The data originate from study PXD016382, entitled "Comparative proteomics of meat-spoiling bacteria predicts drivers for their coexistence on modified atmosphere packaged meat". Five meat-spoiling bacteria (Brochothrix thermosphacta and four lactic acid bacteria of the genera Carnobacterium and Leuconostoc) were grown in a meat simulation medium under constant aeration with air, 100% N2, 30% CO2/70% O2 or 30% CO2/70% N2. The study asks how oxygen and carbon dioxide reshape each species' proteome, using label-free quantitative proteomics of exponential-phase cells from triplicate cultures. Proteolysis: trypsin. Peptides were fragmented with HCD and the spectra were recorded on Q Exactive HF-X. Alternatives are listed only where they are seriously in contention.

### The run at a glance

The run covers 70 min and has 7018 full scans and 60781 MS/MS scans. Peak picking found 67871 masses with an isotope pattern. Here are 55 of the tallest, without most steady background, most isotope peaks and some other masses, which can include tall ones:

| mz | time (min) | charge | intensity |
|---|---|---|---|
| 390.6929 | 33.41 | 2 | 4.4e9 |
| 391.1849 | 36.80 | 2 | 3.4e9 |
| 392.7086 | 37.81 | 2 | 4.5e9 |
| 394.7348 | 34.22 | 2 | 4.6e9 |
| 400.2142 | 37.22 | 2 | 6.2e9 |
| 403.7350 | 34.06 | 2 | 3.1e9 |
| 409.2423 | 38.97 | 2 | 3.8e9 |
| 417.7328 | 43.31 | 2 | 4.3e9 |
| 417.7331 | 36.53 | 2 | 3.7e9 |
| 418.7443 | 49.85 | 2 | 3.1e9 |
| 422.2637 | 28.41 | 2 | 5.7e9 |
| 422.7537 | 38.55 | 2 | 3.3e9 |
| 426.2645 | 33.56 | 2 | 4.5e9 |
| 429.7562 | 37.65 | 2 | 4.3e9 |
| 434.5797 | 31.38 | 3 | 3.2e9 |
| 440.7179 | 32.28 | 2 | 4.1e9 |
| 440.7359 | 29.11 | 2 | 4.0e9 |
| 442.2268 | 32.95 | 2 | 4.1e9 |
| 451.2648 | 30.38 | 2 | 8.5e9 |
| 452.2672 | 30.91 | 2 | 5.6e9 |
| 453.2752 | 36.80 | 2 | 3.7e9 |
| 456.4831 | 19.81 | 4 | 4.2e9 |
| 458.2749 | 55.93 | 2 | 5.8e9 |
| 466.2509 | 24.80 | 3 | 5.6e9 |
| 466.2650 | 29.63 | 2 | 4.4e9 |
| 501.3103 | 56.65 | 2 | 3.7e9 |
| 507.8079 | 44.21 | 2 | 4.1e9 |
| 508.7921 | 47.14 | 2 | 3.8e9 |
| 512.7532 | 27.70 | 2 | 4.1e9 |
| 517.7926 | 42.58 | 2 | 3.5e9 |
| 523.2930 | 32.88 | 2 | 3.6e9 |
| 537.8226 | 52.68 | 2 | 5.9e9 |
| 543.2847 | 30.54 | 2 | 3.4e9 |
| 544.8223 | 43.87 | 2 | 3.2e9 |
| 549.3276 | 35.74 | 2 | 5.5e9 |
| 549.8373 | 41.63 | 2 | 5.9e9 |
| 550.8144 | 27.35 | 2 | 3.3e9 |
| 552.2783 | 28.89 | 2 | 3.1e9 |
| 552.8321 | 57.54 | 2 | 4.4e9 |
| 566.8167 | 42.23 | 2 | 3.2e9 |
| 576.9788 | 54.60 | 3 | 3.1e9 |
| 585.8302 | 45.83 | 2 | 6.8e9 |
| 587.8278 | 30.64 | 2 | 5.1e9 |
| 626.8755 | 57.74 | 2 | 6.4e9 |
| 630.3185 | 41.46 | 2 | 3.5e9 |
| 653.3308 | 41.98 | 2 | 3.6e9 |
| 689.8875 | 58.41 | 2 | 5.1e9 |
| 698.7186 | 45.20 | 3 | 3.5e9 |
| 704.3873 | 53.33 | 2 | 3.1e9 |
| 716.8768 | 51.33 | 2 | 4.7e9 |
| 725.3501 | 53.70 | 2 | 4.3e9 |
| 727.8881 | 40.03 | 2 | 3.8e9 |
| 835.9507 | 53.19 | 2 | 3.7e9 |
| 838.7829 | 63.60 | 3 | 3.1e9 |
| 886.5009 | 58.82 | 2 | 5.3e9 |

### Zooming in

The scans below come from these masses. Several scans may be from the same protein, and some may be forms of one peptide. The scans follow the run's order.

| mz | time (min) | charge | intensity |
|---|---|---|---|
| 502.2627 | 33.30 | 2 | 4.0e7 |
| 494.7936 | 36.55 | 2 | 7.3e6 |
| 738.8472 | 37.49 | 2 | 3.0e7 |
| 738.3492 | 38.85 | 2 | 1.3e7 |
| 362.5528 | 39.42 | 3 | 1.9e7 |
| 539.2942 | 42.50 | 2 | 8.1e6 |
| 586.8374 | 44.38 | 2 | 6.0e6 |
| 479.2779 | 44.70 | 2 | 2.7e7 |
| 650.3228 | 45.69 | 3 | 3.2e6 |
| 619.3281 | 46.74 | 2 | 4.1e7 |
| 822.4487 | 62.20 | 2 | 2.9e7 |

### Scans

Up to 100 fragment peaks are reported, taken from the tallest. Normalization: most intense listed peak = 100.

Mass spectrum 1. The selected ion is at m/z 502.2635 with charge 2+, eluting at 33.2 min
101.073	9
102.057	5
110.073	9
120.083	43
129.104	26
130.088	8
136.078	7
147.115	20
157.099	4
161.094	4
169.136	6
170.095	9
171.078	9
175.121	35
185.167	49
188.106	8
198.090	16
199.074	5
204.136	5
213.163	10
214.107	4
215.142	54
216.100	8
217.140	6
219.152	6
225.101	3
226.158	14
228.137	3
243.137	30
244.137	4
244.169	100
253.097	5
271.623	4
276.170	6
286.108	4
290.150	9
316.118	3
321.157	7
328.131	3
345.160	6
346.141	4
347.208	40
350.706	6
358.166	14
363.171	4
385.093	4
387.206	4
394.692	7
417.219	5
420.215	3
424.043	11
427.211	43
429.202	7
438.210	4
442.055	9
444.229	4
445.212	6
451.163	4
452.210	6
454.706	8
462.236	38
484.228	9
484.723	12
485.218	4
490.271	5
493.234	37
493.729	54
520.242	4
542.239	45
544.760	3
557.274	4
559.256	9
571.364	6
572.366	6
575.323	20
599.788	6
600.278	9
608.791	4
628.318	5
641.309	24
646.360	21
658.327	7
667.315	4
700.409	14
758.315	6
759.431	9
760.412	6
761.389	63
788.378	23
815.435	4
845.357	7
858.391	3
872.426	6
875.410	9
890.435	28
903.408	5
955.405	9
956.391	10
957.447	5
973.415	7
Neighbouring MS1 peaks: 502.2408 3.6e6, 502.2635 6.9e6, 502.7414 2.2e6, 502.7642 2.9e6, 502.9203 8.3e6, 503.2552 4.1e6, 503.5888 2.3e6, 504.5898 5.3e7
Best hit: TSDPLVESR
Confidence in the match: fairly confident, 90%
Peak annotations: 175.121 -> y1 | 700.409 -> y6 | 171.078 -> b2-H2O | 350.706 -> y6++ | 102.057 -> immonium E | 490.271 -> y4 | 161.094 -> a2 | 815.435 -> y7 | 286.108 -> b3-H2O

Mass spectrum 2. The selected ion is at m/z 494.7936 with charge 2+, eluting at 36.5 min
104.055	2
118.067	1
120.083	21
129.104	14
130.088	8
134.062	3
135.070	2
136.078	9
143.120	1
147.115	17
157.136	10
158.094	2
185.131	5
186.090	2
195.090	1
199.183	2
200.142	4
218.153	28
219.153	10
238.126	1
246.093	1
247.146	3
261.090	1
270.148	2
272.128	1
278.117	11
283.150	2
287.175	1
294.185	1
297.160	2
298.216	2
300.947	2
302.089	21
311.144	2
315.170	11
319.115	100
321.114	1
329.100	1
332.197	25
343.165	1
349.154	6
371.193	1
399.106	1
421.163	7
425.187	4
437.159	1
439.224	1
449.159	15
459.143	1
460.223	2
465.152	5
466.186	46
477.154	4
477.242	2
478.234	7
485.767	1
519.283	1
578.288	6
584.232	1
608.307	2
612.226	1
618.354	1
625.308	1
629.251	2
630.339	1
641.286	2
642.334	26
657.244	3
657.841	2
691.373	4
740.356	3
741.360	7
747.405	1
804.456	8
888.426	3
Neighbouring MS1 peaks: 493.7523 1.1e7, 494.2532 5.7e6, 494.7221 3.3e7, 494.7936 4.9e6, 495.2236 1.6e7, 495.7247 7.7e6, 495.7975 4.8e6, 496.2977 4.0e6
Best hit: AILITNSEK
Confidence in the match: fairly confident, 90%
Peak annotations: 147.115 -> y1 | 129.104 -> y1-H2O | 157.136 -> a2 | 130.088 -> y1-NH3 | 804.456 -> y7 | 578.288 -> y5 | 185.131 -> b2 | 691.373 -> y6 | 298.216 -> b3 | 477.242 -> y4

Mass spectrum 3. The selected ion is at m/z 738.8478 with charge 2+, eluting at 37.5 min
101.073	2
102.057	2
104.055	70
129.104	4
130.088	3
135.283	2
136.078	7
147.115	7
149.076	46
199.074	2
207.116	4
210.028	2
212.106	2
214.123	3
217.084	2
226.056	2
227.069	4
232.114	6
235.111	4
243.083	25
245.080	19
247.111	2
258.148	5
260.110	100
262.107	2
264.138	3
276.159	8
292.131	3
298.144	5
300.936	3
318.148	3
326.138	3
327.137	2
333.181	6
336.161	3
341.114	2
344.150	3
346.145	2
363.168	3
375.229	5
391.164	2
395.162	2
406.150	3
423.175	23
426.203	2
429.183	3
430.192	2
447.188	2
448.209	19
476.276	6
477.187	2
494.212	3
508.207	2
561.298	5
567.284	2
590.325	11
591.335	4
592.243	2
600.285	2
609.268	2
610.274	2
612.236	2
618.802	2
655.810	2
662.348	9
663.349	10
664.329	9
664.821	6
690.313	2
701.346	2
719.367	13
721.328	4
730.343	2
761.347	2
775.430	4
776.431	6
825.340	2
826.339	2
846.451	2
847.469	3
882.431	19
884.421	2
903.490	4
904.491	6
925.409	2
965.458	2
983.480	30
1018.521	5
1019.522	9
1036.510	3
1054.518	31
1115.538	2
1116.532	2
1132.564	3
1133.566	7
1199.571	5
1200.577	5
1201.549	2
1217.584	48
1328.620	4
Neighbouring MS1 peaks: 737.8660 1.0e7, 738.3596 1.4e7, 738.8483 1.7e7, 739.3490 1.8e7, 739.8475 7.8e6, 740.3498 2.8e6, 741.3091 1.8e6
Best hit: MQYATYENTVEK
Confidence in the match: confident, 99%
Peak annotations: 260.110 -> b2 | 104.055 -> immonium M | 1217.584 -> y10 | 1054.518 -> y9 | 983.480 -> y8 | 243.083 -> b2-NH3 | 423.175 -> b3 | 882.431 -> y7 | 719.367 -> y6 | 590.325 -> y5 | 276.159 -> y2 | 136.078 -> immonium Y | 147.115 -> y1 | 476.276 -> y4 | 232.114 -> a2 | 258.148 -> y2-H2O | 1200.577 -> y10-H2O 13C | 375.229 -> y3 | 1199.571 -> y10-H2O | 129.104 -> y1-H2O | 1328.620 -> y11-NH3 | 207.116 -> int. YA-CO | 235.111 -> int. YA | 494.212 -> b4 | 363.168 -> int. QYA | 336.161 -> int. YAT | 1036.510 -> y9-H2O | 406.150 -> b3-NH3 | 292.131 -> int. QY | 264.138 -> int. QY-CO | 318.148 -> int. YAT-H2O | 130.088 -> y1-NH3 | 101.073 -> immonium Q | 477.187 -> b4-NH3 | 508.207 -> int. TYEN | 600.285 -> y10-H2O++ | 102.057 -> immonium E

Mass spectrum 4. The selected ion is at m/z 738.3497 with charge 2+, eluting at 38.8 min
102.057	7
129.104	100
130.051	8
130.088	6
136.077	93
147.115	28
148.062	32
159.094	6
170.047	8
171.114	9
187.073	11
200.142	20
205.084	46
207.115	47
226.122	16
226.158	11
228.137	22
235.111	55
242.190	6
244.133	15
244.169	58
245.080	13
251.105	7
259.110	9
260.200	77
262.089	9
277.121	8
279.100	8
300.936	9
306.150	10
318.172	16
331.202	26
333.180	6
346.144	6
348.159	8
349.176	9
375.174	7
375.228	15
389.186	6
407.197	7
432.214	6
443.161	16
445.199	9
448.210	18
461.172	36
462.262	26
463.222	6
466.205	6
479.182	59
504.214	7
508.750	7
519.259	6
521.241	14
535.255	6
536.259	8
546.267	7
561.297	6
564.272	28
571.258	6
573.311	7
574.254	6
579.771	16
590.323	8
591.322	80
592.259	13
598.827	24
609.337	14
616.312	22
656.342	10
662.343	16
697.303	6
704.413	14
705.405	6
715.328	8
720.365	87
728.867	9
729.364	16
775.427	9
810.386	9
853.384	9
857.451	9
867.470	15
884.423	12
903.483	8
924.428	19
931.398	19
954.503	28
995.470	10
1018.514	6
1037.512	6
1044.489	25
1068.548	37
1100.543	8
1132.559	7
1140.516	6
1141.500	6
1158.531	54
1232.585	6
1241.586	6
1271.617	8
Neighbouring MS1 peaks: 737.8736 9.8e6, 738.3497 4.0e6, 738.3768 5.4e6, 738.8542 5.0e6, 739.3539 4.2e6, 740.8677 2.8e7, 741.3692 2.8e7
Best hit: YAAGTNHTDINLGE
Confidence in the match: confident, 98%
Peak annotations: 136.077 -> immonium Y | 235.111 -> b2 | 1158.531 -> b11 | 207.115 -> a2 | 205.084 -> y2 | 148.062 -> y1 | 1044.489 -> b10 | 931.398 -> b9 | 318.172 -> y3 | 579.771 -> b11++ | 187.073 -> y2-H2O | 306.150 -> b3 | 1271.617 -> b12 | 715.328 -> b7 | 130.051 -> y1-H2O | 102.057 -> immonium E | 571.258 -> b11-NH3++ | 1141.500 -> b11-NH3 | 1241.586 -> y12 | 432.214 -> y4 | 1140.516 -> b11-H2O | 466.205 -> b9++
Probable co-eluting peptide: YDKNSYLPYSPK, charge 2, m/z 737.87; its peaks: 147.115 -> y1 | 244.169 -> y2 | 279.100 -> b2 | 331.202 -> y3 | 407.197 -> b3 | 521.241 -> b4 | 591.322 -> y5 | 867.470 -> y7 | 884.423 -> b7 | 954.503 -> y8 | 1068.548 -> y9

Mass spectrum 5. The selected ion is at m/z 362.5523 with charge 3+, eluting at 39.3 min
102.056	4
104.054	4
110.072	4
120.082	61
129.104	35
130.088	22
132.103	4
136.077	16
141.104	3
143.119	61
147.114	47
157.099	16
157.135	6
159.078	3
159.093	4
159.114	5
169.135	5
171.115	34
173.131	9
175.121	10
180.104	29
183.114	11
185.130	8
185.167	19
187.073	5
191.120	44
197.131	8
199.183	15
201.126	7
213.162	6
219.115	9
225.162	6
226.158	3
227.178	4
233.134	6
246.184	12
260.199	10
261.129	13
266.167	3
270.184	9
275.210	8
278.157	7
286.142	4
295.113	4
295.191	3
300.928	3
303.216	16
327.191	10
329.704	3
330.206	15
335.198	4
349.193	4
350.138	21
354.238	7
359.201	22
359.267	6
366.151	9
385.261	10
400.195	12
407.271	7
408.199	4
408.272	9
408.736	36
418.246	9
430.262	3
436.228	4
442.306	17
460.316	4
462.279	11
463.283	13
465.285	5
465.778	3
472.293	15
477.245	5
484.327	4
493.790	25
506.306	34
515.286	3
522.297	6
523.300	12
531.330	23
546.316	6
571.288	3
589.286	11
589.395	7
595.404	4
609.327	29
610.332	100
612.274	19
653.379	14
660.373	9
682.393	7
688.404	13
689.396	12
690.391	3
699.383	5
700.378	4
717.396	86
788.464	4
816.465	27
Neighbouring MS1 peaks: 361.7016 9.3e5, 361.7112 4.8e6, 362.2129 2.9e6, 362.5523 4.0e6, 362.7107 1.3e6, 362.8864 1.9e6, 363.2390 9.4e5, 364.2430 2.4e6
Best hit: VGLVGELDRK
Confidence in the match: confident, 99%
Peak annotations: 717.396 -> y6 | 147.114 -> y1 | 408.736 -> y7++ | 129.104 -> a2 | 816.465 -> y7 | 493.790 -> y9++ | 531.330 -> y4 | 130.088 -> y1-NH3 | 359.201 -> y6++ | 303.216 -> y2 | 157.099 -> b2 | 660.373 -> y5 | 418.246 -> y3 | 270.184 -> b3 | 699.383 -> y6-H2O | 286.142 -> int. VGE | 102.056 -> immonium E | 266.167 -> y4++

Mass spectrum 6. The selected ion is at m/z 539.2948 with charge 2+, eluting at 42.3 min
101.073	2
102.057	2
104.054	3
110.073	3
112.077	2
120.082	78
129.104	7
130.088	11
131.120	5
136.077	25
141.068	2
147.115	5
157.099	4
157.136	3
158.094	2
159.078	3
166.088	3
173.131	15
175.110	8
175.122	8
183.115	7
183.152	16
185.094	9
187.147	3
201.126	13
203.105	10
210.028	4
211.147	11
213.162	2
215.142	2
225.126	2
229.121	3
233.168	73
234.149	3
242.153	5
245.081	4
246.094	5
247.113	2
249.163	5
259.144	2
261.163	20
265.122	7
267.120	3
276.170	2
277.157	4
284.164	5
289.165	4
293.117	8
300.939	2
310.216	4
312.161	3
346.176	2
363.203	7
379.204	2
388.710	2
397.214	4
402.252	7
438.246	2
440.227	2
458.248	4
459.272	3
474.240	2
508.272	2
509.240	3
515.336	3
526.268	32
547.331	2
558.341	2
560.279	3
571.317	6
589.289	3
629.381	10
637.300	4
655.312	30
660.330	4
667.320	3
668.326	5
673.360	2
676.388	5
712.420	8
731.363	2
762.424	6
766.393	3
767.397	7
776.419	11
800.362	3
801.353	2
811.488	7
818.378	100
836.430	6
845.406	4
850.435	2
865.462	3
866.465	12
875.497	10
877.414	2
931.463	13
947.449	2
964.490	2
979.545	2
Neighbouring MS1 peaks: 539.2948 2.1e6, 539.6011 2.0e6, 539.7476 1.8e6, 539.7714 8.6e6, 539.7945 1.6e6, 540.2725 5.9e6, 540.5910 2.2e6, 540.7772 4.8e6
Best hit: IQYLYYSK
Confidence in the match: fairly confident, 90%
Other candidates: TTVM(+15.99)NLLNR (doubtful, 5%)
The fragments do not clearly separate these candidates.
Peak annotations (first sequence): 136.077 -> immonium Y | 931.463 -> b7 | 130.088 -> y1-NH3 | 129.104 -> y1-H2O | 836.430 -> y6 | 242.153 -> b2 | 147.115 -> y1 | 397.214 -> y3 | 560.279 -> y4 | 234.149 -> y2 | 225.126 -> b2-NH3 | 964.490 -> y7 | 379.204 -> y3-H2O | 474.240 -> y7-NH3++ | 673.360 -> y5 | 101.073 -> immonium Q
Probable co-eluting peptide: FLYEYSTR, charge 2, m/z 539.77; its peaks: 175.122 -> y1 | 261.163 -> b2 | 276.170 -> y2 | 363.203 -> y3 | 526.268 -> y4 | 655.312 -> y5 | 818.378 -> y6

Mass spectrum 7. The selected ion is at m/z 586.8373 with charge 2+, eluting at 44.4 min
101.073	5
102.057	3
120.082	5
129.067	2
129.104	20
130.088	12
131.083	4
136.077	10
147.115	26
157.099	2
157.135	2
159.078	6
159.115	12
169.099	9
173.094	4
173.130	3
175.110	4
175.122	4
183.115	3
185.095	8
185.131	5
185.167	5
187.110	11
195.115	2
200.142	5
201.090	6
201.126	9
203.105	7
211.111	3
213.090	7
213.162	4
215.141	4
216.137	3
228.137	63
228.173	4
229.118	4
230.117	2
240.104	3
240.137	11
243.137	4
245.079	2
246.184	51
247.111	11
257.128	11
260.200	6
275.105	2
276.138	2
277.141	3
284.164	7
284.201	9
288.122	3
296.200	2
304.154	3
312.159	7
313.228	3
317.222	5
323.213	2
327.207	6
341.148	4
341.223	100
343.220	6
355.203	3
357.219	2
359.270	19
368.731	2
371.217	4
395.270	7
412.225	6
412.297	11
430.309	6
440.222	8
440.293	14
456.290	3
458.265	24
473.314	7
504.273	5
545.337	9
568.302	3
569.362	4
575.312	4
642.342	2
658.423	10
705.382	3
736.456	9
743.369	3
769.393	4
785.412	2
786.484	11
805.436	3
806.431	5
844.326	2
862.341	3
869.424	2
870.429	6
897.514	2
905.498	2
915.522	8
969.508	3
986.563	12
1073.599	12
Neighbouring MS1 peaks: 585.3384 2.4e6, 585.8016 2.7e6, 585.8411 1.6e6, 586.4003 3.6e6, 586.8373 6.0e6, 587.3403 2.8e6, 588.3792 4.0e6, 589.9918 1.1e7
Best hit: VSAEQIDLAVK
Confidence in the match: confident, 99%
Peak annotations: 246.184 -> y2 | 147.115 -> y1 | 458.265 -> y8++ | 129.104 -> y1-H2O | 986.563 -> y9 | 1073.599 -> y10 | 130.088 -> y1-NH3 | 159.115 -> a2 | 187.110 -> b2 | 412.297 -> y4-H2O | 786.484 -> y7 | 240.137 -> b3-H2O | 658.423 -> y6 | 169.099 -> b2-H2O | 545.337 -> y5 | 284.201 -> int. LAV | 915.522 -> y8 | 430.309 -> y4 | 101.073 -> immonium Q | 317.222 -> y3 | 228.173 -> y2-H2O | 288.122 -> int. SAE | 102.057 -> immonium E | 743.369 -> b7 | 897.514 -> y8-H2O

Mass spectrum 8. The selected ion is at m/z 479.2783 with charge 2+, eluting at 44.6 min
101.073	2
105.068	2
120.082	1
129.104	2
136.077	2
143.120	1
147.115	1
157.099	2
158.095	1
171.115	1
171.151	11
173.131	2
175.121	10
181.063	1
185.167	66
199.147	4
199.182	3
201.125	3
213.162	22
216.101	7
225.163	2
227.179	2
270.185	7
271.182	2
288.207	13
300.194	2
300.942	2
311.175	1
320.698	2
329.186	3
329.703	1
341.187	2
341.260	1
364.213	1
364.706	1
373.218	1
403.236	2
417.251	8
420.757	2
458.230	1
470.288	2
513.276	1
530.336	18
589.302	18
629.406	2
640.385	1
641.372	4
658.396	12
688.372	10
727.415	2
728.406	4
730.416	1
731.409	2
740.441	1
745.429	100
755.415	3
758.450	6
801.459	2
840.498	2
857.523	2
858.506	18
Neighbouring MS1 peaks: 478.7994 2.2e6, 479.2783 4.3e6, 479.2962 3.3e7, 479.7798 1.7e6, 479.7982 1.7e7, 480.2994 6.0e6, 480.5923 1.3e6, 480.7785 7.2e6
Against scan 5, this peptide measures about 128.09 Da lighter. The peaks in common include scan 5's b2 and b3. Moved by the same mass: scan 5's y2 to 175.121 (y1 here), y4 to 403.236 (y3 here), y6 to 589.302 (y5 here), y7 to 688.372 (y6 here).
Best hit: VGLVGELDR
Confidence in the match: fairly confident, 85%
Peak annotations: 589.302 -> y5 | 175.121 -> y1 | 688.372 -> y6 | 270.185 -> b3 | 129.104 -> a2 | 157.099 -> b2 | 403.236 -> y3 | 801.459 -> y7 | 158.095 -> y1-NH3
Probable co-eluting peptide: VLSQLELR, charge 2, m/z 479.30; its peaks: 213.162 -> b2 | 288.207 -> y2 | 300.194 -> b3 | 417.251 -> y3 | 530.336 -> y4 | 658.396 -> y5 | 745.429 -> y6

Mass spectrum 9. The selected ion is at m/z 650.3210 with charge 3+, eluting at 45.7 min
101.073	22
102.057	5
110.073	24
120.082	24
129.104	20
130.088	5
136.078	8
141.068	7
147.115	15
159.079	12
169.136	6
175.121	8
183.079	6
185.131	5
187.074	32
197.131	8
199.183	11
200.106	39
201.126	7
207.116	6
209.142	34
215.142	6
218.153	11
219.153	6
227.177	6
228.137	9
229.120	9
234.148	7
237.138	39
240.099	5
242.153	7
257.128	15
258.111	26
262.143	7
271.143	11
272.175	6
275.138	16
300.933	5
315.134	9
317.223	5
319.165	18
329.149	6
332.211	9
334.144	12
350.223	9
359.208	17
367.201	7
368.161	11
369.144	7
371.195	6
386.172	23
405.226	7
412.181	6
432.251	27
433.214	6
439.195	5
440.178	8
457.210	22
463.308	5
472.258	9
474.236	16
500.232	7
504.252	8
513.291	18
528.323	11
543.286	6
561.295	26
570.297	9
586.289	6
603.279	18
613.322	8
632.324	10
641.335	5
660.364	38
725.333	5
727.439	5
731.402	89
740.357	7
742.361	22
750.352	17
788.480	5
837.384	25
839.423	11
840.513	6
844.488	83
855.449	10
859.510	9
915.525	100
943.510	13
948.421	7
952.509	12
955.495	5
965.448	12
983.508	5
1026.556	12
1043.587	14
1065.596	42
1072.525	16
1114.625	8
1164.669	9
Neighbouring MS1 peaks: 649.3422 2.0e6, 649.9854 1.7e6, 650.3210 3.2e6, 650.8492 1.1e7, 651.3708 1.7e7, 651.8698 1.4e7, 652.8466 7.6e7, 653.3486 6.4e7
Best hit: SFHQLELQQSFEDSPR via the M+1 peak
Confidence in the match: confident, 99%
Peak annotations: 837.384 -> y7 | 110.073 -> immonium H | 120.082 -> immonium F | 101.073 -> immonium Q | 742.361 -> b6 | 457.210 -> y4-NH3 | 603.279 -> y5 | 750.352 -> y6 | 359.208 -> y3 | 474.236 -> y4 | 965.448 -> y8 | 855.449 -> b7 | 175.121 -> y1 | 613.322 -> b5 | 500.232 -> b4 | 948.421 -> y8-NH3 | 207.116 -> a2 | 272.175 -> y2 | 102.057 -> immonium E | 983.508 -> b8 | 725.333 -> b6-NH3

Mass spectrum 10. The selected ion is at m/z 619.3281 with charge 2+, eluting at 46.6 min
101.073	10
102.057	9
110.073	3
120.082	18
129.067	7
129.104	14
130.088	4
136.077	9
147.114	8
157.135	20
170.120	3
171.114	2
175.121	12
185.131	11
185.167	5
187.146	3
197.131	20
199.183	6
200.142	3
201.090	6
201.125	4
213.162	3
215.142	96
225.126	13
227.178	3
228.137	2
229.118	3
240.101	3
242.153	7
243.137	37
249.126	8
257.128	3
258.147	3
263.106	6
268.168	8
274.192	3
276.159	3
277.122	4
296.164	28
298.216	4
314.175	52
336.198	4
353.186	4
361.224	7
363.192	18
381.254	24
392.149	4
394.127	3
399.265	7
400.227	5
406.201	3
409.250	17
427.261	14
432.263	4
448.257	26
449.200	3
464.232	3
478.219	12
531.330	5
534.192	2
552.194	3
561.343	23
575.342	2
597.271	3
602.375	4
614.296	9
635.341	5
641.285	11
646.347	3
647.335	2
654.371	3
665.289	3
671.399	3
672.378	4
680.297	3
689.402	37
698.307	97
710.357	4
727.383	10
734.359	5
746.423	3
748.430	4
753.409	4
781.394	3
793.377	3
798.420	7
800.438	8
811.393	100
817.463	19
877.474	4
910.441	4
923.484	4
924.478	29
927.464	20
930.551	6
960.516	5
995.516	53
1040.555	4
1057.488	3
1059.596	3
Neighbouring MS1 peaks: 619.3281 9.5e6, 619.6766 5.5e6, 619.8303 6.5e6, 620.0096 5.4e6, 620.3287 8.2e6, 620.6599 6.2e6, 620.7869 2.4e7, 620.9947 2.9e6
Best hit: EIAIIGYDSEK
Confidence in the match: confident, 99%
Peak annotations: 811.393 -> y7 | 698.307 -> y6 | 215.142 -> a2 | 995.516 -> y9 | 314.175 -> b3 | 243.137 -> b2 | 924.478 -> y8 | 296.164 -> b3-H2O | 157.135 -> int. IA-CO | 363.192 -> y3 | 409.250 -> b4-H2O | 427.261 -> b4 | 129.104 -> y1-H2O | 225.126 -> b2-H2O | 478.219 -> y4 | 185.131 -> int. IA | 641.285 -> y5 | 102.057 -> a1 | 136.077 -> immonium Y | 147.114 -> y1 | 399.265 -> a4 | 199.183 -> int. II-CO | 130.088 -> y1-NH3 | 298.216 -> int. IAI | 793.377 -> y7-H2O | 276.159 -> y2 | 227.178 -> int. II | 680.297 -> y6-H2O | 258.147 -> y2-H2O | 406.201 -> y7++ | 171.114 -> int. IG
Probable co-eluting peptide: KNNEQLAELQQLSSVR, charge 3, m/z 619.68; its peaks: 175.121 -> y1 | 274.192 -> y2 | 361.224 -> y3 | 448.257 -> y4 | 561.343 -> y5 | 614.296 -> b5 | 689.402 -> y6 | 727.383 -> b6 | 798.420 -> b7 | 817.463 -> y7 | 927.464 -> b8 | 930.551 -> y8 | 1040.555 -> b9 | 1059.596 -> y9

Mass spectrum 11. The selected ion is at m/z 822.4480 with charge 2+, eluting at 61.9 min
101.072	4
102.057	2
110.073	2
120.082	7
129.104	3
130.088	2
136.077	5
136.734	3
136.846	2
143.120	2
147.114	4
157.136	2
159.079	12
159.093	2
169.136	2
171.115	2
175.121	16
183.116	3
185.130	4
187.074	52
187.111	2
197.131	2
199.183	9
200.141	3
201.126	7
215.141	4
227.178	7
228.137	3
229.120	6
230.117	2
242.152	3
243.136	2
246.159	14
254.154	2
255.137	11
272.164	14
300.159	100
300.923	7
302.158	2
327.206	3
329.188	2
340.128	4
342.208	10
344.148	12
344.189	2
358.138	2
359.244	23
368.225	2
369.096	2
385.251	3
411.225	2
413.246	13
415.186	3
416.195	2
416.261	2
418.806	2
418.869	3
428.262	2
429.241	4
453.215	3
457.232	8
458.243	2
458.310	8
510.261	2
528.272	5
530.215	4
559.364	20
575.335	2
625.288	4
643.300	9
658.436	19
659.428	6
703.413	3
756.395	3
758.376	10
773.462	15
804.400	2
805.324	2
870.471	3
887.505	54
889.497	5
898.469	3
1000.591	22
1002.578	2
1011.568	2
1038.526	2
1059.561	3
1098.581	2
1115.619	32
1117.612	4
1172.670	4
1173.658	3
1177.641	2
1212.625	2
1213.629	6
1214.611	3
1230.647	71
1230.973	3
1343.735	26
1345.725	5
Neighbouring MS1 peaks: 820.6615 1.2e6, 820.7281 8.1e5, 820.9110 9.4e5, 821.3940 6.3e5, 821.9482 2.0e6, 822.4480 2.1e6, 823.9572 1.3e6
Best hit: DALLDDINDVTVLAR via the M+1 peak
Confidence in the match: confident, 99%
Peak annotations: 300.159 -> b3 | 1230.647 -> y11 | 887.505 -> y8 | 187.074 -> b2 | 1115.619 -> y10 | 1343.735 -> y12 | 359.244 -> y3 | 1000.591 -> y9 | 559.364 -> y5 | 658.436 -> y6 | 175.121 -> y1 | 773.462 -> y7 | 246.159 -> y2 | 272.164 -> a3 | 413.246 -> b4 | 159.079 -> a2 | 344.148 -> int. LDD | 342.208 -> int. LLD | 643.300 -> b6 | 199.183 -> int. LL-CO | 457.232 -> int. LLDD | 458.310 -> y4 | 201.126 -> int. VT | 227.178 -> int. LL | 229.120 -> int. LD | 1213.629 -> y11-NH3 | 528.272 -> b5 | 625.288 -> b6-H2O | 185.130 -> int. AL | 228.137 -> int. IN | 200.141 -> int. IN-CO | 183.116 -> int. VT-H2O | 385.251 -> a4 | 870.471 -> y8-NH3 | 157.136 -> int. AL-CO | 510.261 -> b5-H2O

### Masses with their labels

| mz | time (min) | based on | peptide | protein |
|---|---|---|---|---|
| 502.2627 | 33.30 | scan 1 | TSDPLVESR | hisD |
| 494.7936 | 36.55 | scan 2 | AILITNSEK | hisD |
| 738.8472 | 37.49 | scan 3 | MQYATYENTVEK | Phosphatidylglycerophosphatase A (A0AB35G1R7) |
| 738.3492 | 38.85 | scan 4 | YAAGTNHTDINLGE | Phosphatidylglycerophosphatase A (A0AB35G1R7) |
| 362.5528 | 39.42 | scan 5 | VGLVGELDRK | Phosphatidylglycerophosphatase A (A0AB35G1R7) |
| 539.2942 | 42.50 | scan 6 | IQYLYYSK | hisD |
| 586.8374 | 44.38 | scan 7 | VSAEQIDLAVK | hisD |
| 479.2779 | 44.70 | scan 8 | VGLVGELDR | Phosphatidylglycerophosphatase A (A0AB35G1R7) |
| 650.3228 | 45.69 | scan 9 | SFHQLELQQSFEDSPR via the M+1 peak | hisD |
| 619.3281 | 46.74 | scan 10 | EIAIIGYDSEK | Phosphatidylglycerophosphatase A (A0AB35G1R7) |
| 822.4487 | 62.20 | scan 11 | DALLDDINDVTVLAR via the M+1 peak | hisD |

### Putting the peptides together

- Scans 1, 2, 6, 7, 9 and 11: 6 peptides of Histidinol dehydrogenase (hisD, A0AB35FXW0). These scans cover residues 23-31, 64-74, 93-108, 264-272 and 387-409 of its 425 residues.
- Scans 3, 4, 5, 8 and 10: 5 peptides of Phosphatidylglycerophosphatase A (KII88_09350, A0AB35G1R7). These scans cover residues 1-12, 22-32, 120-129 and 159-172 of its 172 residues.